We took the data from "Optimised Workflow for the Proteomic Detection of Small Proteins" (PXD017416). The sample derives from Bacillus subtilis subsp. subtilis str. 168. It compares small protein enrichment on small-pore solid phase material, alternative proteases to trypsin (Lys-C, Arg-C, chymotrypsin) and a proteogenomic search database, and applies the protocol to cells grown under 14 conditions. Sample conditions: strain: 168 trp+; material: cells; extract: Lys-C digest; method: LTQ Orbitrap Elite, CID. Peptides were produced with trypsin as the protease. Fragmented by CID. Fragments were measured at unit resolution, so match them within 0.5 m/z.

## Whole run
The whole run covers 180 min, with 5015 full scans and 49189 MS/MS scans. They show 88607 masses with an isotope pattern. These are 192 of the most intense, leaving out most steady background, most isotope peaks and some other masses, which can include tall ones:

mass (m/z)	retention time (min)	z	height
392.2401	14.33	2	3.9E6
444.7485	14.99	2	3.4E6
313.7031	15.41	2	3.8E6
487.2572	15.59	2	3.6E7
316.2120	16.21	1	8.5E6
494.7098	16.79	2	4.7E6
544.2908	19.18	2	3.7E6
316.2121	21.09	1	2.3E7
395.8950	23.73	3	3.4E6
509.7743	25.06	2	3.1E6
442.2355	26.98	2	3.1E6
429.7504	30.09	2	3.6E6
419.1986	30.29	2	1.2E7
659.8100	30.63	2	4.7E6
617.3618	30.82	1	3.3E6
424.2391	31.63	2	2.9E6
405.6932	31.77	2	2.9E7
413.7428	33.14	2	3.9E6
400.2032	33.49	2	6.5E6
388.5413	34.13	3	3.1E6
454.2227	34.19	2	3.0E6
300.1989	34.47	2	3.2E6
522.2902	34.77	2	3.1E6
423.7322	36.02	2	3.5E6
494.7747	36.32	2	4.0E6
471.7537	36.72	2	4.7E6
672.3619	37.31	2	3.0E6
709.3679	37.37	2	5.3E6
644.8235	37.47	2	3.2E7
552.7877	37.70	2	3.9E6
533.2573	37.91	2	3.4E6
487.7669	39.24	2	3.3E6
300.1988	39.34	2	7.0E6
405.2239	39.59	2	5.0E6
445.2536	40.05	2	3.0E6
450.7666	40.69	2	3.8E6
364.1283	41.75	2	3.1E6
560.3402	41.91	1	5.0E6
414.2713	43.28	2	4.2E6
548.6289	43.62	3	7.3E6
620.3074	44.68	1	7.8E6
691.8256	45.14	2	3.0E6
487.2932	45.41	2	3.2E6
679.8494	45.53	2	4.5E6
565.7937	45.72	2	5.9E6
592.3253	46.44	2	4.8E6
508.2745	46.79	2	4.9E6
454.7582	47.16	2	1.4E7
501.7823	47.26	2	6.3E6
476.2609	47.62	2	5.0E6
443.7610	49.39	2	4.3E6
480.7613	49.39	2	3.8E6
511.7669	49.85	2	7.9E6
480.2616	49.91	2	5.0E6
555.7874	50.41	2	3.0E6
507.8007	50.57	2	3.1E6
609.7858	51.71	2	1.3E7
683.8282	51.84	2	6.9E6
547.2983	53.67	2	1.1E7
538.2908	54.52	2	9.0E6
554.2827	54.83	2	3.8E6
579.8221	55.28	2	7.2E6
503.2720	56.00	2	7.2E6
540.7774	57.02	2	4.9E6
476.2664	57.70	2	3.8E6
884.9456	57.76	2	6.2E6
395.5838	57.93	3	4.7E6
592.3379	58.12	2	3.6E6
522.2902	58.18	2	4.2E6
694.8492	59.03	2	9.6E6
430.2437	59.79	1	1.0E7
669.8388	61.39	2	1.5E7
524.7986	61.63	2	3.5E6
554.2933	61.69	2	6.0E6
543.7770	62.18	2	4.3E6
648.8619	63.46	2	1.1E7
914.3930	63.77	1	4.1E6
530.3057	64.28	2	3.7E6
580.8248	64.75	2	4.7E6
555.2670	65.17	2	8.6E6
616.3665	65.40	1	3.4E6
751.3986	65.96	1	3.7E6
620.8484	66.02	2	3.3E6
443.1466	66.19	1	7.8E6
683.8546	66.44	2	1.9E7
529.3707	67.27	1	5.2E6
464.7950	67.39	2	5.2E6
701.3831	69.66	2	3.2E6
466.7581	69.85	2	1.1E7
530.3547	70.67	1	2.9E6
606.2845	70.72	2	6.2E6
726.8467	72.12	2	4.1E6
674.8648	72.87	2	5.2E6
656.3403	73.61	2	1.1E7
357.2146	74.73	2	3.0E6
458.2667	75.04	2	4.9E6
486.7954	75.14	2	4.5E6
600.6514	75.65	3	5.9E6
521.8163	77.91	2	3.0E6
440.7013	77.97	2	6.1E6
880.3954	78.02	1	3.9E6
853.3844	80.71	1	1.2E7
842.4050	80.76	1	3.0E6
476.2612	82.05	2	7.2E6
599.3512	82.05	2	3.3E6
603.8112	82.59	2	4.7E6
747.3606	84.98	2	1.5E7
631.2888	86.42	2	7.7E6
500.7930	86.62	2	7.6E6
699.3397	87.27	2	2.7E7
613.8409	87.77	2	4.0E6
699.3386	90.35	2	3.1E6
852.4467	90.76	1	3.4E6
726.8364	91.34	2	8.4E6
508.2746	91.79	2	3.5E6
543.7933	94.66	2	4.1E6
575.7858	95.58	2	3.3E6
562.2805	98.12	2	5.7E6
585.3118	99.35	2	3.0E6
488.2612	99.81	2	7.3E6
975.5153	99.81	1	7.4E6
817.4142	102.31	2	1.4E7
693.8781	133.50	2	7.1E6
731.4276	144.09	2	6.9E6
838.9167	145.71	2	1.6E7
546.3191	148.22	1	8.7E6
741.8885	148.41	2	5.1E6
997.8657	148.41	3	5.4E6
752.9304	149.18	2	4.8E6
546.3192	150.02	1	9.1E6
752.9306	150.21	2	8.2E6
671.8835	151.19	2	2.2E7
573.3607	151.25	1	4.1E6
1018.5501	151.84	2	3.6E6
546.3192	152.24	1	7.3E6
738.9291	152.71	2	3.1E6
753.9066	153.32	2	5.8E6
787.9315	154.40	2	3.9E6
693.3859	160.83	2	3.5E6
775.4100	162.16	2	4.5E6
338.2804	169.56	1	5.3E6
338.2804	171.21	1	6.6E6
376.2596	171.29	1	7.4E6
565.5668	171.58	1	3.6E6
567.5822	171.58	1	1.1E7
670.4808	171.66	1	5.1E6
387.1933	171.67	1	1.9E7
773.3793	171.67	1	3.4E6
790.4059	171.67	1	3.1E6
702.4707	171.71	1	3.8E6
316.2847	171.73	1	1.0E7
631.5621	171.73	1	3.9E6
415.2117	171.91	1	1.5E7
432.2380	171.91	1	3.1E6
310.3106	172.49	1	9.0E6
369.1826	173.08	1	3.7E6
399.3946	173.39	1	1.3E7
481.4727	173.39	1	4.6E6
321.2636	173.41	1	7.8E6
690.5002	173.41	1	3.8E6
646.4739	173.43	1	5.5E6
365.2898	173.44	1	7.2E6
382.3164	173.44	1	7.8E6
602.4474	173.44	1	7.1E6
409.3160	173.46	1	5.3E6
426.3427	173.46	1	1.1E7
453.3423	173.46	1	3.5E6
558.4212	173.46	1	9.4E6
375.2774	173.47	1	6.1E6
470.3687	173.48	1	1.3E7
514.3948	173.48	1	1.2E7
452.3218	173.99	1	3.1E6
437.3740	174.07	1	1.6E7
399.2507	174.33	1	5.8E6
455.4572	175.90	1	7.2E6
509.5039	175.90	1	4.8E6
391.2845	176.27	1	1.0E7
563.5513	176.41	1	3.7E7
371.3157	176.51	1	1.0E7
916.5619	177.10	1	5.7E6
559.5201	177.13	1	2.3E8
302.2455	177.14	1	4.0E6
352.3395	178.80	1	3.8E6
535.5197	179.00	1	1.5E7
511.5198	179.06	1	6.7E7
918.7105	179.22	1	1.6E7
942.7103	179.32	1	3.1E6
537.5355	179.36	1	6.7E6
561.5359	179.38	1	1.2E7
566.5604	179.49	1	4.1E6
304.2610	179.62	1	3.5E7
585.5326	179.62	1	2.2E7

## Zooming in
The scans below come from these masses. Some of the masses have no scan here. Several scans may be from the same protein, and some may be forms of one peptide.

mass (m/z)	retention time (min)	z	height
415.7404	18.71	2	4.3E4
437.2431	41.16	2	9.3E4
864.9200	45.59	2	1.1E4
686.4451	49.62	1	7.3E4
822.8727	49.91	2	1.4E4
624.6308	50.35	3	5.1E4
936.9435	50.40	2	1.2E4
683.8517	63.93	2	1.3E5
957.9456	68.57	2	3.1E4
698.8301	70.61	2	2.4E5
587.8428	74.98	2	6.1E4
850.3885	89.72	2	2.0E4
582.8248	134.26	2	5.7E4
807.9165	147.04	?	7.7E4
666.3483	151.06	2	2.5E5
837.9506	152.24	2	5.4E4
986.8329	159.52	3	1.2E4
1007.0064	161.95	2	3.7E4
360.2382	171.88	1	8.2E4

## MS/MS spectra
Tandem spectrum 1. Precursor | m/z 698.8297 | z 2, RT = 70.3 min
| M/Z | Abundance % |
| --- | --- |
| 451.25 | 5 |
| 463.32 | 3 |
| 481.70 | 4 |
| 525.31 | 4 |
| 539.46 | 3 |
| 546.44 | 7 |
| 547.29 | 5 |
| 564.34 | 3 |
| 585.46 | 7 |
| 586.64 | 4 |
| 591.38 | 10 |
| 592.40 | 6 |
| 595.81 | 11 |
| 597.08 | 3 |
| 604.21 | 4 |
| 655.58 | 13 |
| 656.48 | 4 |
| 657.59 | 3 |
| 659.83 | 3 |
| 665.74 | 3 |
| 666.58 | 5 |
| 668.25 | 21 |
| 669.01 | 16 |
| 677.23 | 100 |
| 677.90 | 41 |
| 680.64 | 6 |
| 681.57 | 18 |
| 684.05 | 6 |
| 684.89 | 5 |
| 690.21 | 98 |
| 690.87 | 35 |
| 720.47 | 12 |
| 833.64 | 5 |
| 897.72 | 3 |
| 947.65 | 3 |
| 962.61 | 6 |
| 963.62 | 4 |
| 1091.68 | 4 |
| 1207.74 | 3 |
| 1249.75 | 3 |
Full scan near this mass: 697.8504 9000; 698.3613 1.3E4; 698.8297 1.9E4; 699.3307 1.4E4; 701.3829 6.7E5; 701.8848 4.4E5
Potential peptides: {"[+43.0058]-YVEEIEQRC[+57.0215]K": 0.90}
Identified fragments: 463.32: y3, 591.38: y4, 720.47: y5, 833.64: y6, 962.61: y7, 1091.68: y8, 595.81: y9²⁺, 564.34: b4, 690.21: p-H2O²⁺, 963.62: y7+i

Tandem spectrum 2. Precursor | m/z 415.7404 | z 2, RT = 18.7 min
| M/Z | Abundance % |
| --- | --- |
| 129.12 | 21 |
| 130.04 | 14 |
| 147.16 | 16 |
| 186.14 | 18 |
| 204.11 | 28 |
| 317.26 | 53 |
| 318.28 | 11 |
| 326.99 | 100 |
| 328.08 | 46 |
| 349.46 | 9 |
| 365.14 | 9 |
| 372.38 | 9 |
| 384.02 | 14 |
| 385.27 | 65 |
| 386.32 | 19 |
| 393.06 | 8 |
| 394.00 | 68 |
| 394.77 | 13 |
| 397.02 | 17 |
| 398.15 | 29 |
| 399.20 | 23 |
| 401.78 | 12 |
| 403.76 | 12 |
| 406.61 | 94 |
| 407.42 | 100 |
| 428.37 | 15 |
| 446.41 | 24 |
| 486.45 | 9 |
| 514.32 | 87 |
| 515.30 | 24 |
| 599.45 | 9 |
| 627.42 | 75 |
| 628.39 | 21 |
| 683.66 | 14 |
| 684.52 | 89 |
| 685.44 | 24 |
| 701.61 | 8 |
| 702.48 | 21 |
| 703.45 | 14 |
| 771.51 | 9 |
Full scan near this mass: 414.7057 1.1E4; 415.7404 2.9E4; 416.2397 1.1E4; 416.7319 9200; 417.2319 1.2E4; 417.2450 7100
Potential peptides: {"RLDEIGK": 0.95}
Identified fragments: 147.16: y1, 204.11: y2, 317.26: y3, 446.41: y4, 385.27: b3, 514.32: b4, 627.42: b5, 684.52: b6, 186.14: y2-H2O, 599.45: a5, 129.12: a1 or y1-H2O, 406.61: p-H2O²⁺, 386.32: b3+i, 515.30: b4+i, 628.39: b5+i, 685.44: b6+i

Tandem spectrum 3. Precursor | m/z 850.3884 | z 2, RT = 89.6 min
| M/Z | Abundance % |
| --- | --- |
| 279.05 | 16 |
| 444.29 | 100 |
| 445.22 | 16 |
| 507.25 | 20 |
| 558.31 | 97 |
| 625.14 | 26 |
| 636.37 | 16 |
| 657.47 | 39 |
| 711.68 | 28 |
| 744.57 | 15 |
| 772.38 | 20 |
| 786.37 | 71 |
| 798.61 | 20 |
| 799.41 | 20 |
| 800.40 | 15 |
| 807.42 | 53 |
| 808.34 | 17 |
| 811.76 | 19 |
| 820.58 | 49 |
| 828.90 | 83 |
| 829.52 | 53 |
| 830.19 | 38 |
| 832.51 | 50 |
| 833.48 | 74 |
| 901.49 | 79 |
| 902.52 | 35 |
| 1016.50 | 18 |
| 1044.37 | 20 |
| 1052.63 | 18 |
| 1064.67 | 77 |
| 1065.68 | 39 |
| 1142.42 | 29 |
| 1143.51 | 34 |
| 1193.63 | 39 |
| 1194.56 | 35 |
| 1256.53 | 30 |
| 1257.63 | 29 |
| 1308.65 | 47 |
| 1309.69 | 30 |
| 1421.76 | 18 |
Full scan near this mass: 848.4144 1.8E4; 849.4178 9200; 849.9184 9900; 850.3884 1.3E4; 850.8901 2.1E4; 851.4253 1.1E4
Potential peptides: {"YDLDEYDEVNPSLK": 0.99}
Identified fragments: 444.29: y4, 558.31: y5, 657.47: y6, 786.37: y7, 901.49: y8, 1064.67: y9, 1193.63: y10, 1308.65: y11, 1421.76: y12, 711.68: y12²⁺, 279.05: b2, 507.25: b4, 636.37: b5, 799.41: b6, 1142.42: b9, 1256.53: b10, 445.22: y4+i, 902.52: y8+i, 1065.68: y9+i, 1194.56: y10+i, 1257.63: b10+i, 1309.69: y11+i

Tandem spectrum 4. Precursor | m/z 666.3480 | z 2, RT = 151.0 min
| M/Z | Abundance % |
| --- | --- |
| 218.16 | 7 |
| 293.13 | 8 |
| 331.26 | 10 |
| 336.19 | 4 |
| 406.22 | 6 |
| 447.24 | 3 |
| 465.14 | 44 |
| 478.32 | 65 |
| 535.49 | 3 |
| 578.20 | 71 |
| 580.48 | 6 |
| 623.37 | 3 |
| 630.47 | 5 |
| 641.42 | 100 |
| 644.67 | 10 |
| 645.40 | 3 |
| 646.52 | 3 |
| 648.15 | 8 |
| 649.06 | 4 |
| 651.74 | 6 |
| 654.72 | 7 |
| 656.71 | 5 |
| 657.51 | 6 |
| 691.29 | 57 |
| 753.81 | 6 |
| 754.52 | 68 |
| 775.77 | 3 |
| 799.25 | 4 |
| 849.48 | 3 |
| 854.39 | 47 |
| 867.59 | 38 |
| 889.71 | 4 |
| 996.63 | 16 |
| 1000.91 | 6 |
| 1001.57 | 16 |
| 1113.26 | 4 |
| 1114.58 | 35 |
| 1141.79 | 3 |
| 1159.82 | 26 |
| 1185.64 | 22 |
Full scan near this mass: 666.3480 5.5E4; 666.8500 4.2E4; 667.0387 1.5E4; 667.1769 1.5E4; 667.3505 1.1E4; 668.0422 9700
Potential peptides: {"[+43.0058]-EYELLYFLAK": 0.90}
Identified fragments: 218.16: y2, 331.26: y3, 478.32: y4, 641.42: y5, 754.52: y6, 867.59: y7, 996.63: y8, 1159.82: y9, 580.48: y9²⁺, 336.19: b2, 465.14: b3, 578.20: b4, 691.29: b5, 854.39: b6, 1001.57: b7, 1114.58: b8, 1185.64: b9, 623.37: y5-H2O, 849.48: y7-H2O, 1141.79: y9-H2O, 447.24: b3-H2O, 657.51: p-H2O²⁺

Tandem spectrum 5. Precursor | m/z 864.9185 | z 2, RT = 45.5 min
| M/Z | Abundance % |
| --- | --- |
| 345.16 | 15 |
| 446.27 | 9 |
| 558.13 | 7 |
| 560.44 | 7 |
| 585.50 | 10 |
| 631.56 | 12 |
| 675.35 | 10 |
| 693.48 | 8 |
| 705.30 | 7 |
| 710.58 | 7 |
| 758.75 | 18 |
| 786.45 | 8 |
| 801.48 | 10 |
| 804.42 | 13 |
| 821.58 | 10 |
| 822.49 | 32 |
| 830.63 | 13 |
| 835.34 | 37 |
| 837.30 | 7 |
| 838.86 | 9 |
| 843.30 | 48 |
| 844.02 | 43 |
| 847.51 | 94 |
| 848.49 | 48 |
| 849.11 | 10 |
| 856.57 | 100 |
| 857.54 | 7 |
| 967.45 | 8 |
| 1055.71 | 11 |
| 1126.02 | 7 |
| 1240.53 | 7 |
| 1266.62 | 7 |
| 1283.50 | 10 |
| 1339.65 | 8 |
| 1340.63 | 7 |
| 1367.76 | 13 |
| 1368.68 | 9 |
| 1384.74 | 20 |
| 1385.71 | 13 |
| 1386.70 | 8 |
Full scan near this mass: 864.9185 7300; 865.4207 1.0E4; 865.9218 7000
Potential peptides: no confident match

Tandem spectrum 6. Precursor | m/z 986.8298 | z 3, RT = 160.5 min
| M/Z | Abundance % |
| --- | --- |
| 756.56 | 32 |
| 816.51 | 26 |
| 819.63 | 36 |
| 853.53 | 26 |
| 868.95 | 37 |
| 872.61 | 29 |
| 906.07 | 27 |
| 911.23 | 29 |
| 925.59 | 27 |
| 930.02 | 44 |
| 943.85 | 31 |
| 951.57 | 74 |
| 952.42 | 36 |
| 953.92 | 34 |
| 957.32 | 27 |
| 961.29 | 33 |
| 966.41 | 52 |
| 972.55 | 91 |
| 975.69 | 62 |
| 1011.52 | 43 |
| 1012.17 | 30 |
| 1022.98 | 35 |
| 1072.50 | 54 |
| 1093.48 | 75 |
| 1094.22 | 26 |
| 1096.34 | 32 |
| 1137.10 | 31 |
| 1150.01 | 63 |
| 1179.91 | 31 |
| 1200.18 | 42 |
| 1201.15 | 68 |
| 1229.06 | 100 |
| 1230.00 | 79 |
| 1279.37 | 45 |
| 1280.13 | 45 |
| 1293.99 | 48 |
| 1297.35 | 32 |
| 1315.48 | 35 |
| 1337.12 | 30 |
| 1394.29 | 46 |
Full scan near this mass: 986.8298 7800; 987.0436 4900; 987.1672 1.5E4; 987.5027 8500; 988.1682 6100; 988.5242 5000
Potential peptides: {"[+43.0058]-EGTATGTLYDLGSHIIDQTLHLFGMPK": 0.30}
Identified fragments: 868.95: y15²⁺, 953.92: y17²⁺, 1011.52: y18²⁺, 1093.48: y19²⁺, 1150.01: y20²⁺, 1200.18: y21²⁺, 1229.06: y22²⁺, 819.63: y22³⁺, 1279.37: y23²⁺, 853.53: y23³⁺, 906.07: b25³⁺, 925.59: y8-NH3, 816.51: y14-H2O²⁺

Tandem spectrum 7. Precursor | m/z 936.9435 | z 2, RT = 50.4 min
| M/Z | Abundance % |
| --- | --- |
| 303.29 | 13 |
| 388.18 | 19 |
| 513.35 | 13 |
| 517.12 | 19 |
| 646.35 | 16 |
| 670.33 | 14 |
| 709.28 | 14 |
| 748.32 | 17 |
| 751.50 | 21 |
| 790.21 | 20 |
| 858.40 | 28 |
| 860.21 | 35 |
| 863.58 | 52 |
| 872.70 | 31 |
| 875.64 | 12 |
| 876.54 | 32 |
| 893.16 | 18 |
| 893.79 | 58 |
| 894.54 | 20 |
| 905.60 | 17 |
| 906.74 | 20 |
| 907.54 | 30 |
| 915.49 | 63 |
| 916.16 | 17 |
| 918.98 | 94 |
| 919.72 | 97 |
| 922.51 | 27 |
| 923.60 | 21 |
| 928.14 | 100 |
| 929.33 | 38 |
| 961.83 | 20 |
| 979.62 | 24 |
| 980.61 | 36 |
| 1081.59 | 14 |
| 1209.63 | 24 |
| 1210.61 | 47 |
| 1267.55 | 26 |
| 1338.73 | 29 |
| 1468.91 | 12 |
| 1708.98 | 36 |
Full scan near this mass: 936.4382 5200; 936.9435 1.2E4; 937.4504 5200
Potential peptides: {"QFEEETEGGNYITARK via the M+1 peak": 0.99}
Identified fragments: 303.29: y2, 751.50: y6, 922.51: y8, 979.62: y9, 1209.63: y11, 1338.73: y12, 670.33: y12²⁺, 872.70: y15²⁺, 905.60: y8-NH3, 388.18: b3-NH3, 517.12: b4-NH3, 646.35: b5-NH3, 1267.55: b11-NH3, 863.58: b15²⁺ or y15-H2O²⁺, 923.60: y8+i

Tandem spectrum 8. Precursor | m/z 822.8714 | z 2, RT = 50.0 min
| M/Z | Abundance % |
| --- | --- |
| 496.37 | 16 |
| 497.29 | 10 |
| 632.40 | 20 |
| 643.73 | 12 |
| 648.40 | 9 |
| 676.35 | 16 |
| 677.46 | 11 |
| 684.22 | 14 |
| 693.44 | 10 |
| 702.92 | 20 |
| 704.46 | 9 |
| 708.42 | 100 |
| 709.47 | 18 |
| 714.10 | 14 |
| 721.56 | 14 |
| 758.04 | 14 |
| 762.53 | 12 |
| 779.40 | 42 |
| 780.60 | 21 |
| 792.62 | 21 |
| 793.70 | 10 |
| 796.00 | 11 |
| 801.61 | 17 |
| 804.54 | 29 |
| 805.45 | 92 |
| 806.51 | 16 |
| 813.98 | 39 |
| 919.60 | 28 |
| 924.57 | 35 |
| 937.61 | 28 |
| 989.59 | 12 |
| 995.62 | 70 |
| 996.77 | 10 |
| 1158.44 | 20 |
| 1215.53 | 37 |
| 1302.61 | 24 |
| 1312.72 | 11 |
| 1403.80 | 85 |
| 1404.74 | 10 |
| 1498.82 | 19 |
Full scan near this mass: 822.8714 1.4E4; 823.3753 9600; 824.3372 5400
Potential peptides: {"LQTSGYATDPDYADK": 0.99}
Identified fragments: 496.37: y4, 708.42: y6, 924.57: y8, 995.62: y9, 1158.44: y10, 1215.53: y11, 1302.61: y12, 1403.80: y13, 721.56: b7, 937.61: b9, 1312.72: b12, 1498.82: b14, 632.40: b6-H2O, 704.46: b7-NH3, 804.54: b8-H2O, 919.60: b9-H2O, 693.44: y13-H2O²⁺ or a7, 805.45: b8-NH3 or y7-H2O, 813.98: p-H2O²⁺, 709.47: y6+i, 996.77: y9+i, 1404.74: y13+i

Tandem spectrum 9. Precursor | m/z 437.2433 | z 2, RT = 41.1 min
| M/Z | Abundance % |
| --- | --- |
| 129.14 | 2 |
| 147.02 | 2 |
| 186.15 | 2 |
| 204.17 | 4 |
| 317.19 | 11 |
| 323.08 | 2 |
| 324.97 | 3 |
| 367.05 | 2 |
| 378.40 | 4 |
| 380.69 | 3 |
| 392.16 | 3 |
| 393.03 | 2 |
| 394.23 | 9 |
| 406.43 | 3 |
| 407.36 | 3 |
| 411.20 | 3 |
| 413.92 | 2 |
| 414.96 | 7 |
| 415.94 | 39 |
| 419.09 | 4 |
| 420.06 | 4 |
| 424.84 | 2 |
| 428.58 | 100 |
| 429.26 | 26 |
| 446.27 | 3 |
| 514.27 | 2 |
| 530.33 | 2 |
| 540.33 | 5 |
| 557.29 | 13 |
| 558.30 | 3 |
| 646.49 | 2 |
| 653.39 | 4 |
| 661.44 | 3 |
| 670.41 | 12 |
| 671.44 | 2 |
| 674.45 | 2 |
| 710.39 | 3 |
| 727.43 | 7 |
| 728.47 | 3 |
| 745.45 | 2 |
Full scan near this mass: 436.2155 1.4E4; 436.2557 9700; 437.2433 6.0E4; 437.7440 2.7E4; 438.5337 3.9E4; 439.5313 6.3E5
Against scan 2, the neutral mass is about 43.01 Da heavier. Shared peaks include scan 2's y1, y2, y3 and y4. Shifted by that mass: that scan's b4 to 557.29, b5 to 670.41, b6 to 727.43.
Potential peptides: {"[+43.0058]-RLDEIGK": 0.90}
Identified fragments: 147.02: y1, 204.17: y2, 317.19: y3, 446.27: y4, 674.45: y6, 557.29: b4, 670.41: b5, 727.43: b6, 129.14: y1-H2O, 186.15: y2-H2O, 411.20: b3-NH3, 540.33: b4-NH3, 653.39: b5-NH3, 710.39: b6-NH3, 428.58: p-H2O²⁺, 558.30: b4+i, 671.44: b5+i, 728.47: b6+i

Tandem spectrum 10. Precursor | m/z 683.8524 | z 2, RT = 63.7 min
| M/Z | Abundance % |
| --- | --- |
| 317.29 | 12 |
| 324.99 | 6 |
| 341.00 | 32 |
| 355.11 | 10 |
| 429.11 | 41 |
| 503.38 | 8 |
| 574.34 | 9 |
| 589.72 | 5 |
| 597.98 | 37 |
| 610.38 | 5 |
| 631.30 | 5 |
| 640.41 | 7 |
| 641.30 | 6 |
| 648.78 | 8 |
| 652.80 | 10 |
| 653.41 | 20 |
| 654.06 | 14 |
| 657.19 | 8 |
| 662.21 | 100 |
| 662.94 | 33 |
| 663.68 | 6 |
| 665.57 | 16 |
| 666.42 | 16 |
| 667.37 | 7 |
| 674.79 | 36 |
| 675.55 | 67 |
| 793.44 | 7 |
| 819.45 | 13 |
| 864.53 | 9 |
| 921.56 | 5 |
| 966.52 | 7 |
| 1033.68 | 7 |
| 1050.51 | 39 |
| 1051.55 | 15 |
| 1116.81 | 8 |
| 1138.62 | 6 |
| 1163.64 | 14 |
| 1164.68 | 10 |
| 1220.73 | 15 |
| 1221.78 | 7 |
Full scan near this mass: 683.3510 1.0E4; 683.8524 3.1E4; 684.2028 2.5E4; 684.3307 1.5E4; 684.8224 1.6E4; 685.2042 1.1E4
Potential peptides: {"[+43.0058]-ESYRLTAGELGK": 0.85}
Identified fragments: 317.29: y3, 503.38: y5, 574.34: y6, 597.98: y11²⁺, 793.44: b6, 864.53: b7, 921.56: b8, 1050.51: b9, 1163.64: b10, 1220.73: b11, 1033.68: b9-NH3, 674.79: p-H2O²⁺, 1051.55: b9+i, 1164.68: b10+i, 1221.78: b11+i

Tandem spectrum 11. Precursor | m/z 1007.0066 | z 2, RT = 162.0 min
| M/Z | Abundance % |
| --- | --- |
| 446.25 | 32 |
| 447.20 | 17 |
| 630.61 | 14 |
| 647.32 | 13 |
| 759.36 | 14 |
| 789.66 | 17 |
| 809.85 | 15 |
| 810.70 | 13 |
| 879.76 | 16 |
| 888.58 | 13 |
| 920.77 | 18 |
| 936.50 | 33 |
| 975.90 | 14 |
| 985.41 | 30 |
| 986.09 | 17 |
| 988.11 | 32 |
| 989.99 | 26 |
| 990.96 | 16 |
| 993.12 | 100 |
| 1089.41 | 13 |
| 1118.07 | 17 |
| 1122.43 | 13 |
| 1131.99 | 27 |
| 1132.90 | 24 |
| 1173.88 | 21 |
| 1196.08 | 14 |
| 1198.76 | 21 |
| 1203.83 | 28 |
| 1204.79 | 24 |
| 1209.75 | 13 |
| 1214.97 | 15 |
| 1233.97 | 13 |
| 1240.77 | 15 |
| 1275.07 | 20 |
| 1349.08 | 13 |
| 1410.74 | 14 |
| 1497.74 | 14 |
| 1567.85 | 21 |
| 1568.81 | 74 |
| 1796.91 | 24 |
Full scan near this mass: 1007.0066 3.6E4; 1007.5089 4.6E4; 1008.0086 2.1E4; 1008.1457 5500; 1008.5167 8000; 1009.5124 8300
Potential peptides: {"[+43.0058]-TFIEIYSDLEELADIAK": 0.40}
Identified fragments: 446.25: y4, 630.61: y6, 759.36: y7, 888.58: y8, 1203.83: y11, 647.32: b5, 1567.85: b13, 1204.79: y11+i

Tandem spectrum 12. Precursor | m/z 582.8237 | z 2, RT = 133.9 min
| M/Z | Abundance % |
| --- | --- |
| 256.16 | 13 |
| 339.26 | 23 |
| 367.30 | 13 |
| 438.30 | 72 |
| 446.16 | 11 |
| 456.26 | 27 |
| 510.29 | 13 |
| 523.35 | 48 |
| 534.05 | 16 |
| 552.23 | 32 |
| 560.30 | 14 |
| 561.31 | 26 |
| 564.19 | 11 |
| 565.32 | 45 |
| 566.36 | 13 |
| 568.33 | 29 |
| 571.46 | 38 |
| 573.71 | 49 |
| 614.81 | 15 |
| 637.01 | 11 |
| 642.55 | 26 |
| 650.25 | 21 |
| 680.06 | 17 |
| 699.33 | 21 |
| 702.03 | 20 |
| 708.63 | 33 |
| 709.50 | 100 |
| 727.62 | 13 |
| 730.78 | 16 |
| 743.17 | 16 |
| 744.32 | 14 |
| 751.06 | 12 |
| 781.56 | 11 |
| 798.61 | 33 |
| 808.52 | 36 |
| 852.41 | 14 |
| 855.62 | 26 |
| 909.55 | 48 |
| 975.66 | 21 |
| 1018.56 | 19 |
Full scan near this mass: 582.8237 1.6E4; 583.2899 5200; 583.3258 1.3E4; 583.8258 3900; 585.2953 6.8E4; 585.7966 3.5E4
Potential peptides: {"[+43.0058]-IVTVWGVGYK": 0.85}
Identified fragments: 367.30: y3, 523.35: y5, 709.50: y6, 808.52: y7, 909.55: y8, 256.16: b2, 456.26: b4, 642.55: b5, 699.33: b6, 798.61: b7, 855.62: b8, 1018.56: b9, 339.26: b3-H2O, 438.30: b4-H2O, 573.71: p-H2O²⁺

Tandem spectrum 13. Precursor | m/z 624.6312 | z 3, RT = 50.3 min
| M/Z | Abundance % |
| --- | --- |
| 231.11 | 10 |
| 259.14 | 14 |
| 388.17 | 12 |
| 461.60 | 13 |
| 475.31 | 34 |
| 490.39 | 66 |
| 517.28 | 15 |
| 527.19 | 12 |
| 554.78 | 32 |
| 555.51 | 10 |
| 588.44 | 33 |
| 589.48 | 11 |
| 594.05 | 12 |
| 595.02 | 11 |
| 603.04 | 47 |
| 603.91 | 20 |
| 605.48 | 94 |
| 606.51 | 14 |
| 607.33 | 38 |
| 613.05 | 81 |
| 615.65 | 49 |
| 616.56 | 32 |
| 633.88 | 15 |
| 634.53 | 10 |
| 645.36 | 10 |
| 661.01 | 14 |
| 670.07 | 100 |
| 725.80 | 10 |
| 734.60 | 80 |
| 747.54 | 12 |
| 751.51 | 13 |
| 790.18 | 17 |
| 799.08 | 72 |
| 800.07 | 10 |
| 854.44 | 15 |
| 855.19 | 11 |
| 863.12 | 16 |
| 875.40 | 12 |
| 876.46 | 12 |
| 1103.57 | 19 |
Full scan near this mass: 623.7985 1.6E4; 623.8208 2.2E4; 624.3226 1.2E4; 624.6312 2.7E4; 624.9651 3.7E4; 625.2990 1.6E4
Potential peptides: {"QFEEETEGGNYITARK": 0.99}
Identified fragments: 475.31: y4, 588.44: y5, 751.51: y6, 490.39: y9²⁺, 554.78: y10²⁺, 605.48: y11²⁺, 670.07: y12²⁺, 734.60: y13²⁺, 799.08: y14²⁺, 661.01: y12-H2O²⁺, 259.14: b2-NH3, 388.17: b3-NH3, 517.28: b4-NH3, 645.36: b5-H2O, 875.40: b7-H2O, 633.88: b11-H2O²⁺, 854.44: b15-H2O²⁺, 589.48: y5+i

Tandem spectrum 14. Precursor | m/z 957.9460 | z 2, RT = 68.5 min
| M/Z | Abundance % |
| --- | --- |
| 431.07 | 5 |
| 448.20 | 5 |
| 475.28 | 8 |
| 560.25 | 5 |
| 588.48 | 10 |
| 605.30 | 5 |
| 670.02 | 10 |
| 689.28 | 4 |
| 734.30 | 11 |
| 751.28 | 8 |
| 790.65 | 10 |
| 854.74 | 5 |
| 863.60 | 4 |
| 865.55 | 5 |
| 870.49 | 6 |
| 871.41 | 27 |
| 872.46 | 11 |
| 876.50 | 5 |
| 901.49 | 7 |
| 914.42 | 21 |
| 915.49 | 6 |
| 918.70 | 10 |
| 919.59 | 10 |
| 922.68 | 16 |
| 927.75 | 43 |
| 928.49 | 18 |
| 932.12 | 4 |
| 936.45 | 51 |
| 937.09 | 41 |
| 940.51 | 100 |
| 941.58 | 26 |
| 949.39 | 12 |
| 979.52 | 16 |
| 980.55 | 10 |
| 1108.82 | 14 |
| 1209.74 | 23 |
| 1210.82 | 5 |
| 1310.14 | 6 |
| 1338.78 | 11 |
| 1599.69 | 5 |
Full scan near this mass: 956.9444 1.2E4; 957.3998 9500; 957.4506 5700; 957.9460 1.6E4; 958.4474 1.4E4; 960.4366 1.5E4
Against scan 13, this peptide measures about 43.01 Da heavier. Recurring here: scan 13's y4, y5, y6, y11²⁺ and y12²⁺.
Potential peptides: {"[+43.0058]-QFEEETEGGNYITARK": 0.85}
Identified fragments: 475.28: y4, 588.48: y5, 751.28: y6, 865.55: y7, 922.68: y8, 979.52: y9, 1108.82: y10, 1209.74: y11, 605.30: y11²⁺, 1338.78: y12, 670.02: y12²⁺, 448.20: b3, 936.45: b7, 863.60: y15-H2O²⁺, 431.07: b3-NH3, 560.25: b4-NH3, 689.28: b5-NH3, 734.30: y13²⁺ or y6-NH3, 980.55: y9+i, 1210.82: y11+i

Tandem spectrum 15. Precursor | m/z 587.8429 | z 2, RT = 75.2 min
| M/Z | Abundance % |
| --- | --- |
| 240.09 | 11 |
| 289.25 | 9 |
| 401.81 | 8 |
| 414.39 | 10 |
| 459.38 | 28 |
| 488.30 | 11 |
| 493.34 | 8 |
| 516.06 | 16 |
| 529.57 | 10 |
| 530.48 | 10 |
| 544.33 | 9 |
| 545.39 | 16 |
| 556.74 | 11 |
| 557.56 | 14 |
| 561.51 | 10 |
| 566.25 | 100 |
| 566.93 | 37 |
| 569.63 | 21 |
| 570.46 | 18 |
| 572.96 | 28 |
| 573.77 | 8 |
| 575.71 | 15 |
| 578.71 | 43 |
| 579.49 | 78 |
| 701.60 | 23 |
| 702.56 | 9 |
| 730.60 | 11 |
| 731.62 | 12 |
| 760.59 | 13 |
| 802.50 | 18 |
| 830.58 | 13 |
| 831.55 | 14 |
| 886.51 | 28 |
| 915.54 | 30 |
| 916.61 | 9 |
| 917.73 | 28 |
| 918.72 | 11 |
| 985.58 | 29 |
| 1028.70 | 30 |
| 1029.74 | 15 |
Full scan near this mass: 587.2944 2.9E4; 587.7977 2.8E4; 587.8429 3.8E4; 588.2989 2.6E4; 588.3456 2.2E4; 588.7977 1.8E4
Potential peptides: {"[+43.0058]-TISETARLLK": 0.90}
Identified fragments: 529.57: y4, 701.60: y6, 830.58: y7, 917.73: y8, 459.38: y8²⁺, 516.06: y9²⁺, 802.50: b7, 401.81: b7²⁺, 915.54: b8, 1028.70: b9, 578.71: p-H2O²⁺, 702.56: y6+i, 916.61: b8+i, 918.72: y8+i, 1029.74: b9+i

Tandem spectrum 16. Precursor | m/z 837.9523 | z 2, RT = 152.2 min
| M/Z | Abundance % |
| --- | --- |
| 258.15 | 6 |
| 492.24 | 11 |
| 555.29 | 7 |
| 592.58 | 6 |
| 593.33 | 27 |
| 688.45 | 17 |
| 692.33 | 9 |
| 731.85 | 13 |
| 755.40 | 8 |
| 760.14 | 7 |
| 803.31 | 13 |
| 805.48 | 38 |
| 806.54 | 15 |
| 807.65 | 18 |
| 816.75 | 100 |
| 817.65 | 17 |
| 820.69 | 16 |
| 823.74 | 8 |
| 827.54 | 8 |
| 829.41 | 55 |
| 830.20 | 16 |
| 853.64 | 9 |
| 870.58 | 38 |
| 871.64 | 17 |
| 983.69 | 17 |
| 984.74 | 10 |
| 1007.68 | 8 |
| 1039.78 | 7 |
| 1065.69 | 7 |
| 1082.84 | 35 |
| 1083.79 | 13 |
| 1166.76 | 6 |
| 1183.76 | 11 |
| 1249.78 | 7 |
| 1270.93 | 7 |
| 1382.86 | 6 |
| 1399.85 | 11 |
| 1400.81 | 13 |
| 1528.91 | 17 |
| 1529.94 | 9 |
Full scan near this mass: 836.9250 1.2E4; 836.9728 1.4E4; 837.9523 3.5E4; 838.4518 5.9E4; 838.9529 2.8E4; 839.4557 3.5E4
Potential peptides: {"[+43.0058]-ILREISDLVTSEEK": 0.90}
Identified fragments: 492.24: y4, 593.33: y5, 692.33: y6, 805.48: y7, 1007.68: y9, 1249.78: y11, 760.14: y13²⁺, 555.29: b4, 755.40: b6, 870.58: b7, 983.69: b8, 1082.84: b9, 1183.76: b10, 592.58: b10²⁺, 1270.93: b11, 1399.85: b12, 1528.91: b13, 258.15: y2-H2O, 1065.69: b9-NH3, 1166.76: b10-NH3, 1382.86: b12-NH3, 829.41: p-H2O²⁺, 806.54: y7+i, 871.64: b7+i, 984.74: b8+i, 1083.79: b9+i, 1529.94: b13+i

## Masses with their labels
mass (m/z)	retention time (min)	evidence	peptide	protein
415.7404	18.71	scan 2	RLDEIGK	ezrA (or a close relative)
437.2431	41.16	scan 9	[+43.0058]-RLDEIGK	ezrA (or a close relative)
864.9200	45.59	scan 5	unassigned	-
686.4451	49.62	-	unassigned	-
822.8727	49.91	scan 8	LQTSGYATDPDYADK	lytG
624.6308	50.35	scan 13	QFEEETEGGNYITARK	ezrA
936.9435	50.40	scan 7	QFEEETEGGNYITARK via the M+1 peak	ezrA
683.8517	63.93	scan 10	[+43.0058]-ESYRLTAGELGK	ezrA
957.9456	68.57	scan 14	[+43.0058]-QFEEETEGGNYITARK	ezrA
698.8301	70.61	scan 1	[+43.0058]-YVEEIEQRC[+57.0215]K	degR
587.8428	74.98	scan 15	[+43.0058]-TISETARLLK	ezrA
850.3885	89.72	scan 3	YDLDEYDEVNPSLK	lytG
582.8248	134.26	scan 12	[+43.0058]-IVTVWGVGYK	resD
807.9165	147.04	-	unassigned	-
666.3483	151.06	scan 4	[+43.0058]-EYELLYFLAK	resD
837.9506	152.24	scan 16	[+43.0058]-ILREISDLVTSEEK	ezrA
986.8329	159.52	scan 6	[+43.0058]-EGTATGTLYDLGSHIIDQTLHLFGMPK (only a guess)	iolW, if the peptide is right
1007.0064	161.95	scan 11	[+43.0058]-TFIEIYSDLEELADIAK (only a guess)	degR, if the peptide is right
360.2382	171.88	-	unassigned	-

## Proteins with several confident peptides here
- Scans 2, 7, 9, 10, 13, 14, 15 and 16: 5 peptides of Septation ring formation regulator EzrA (ezrA, O34894). These scans cover residues 122-135, 181-196, 337-348, 355-361 and 425-434 of its 562 residues. 1 of the peptides could also come from a close relative.
- Scans 3 and 8: 2 peptides of Exo-glucosaminidase LytG (lytG, O32083). These scans cover residues 170-184 and 192-205 of its 282 residues.
- Scans 4 and 12: 2 peptides of Transcriptional regulatory protein ResD (resD, P35163). These scans cover residues 167-176 and 225-234 of its 240 residues.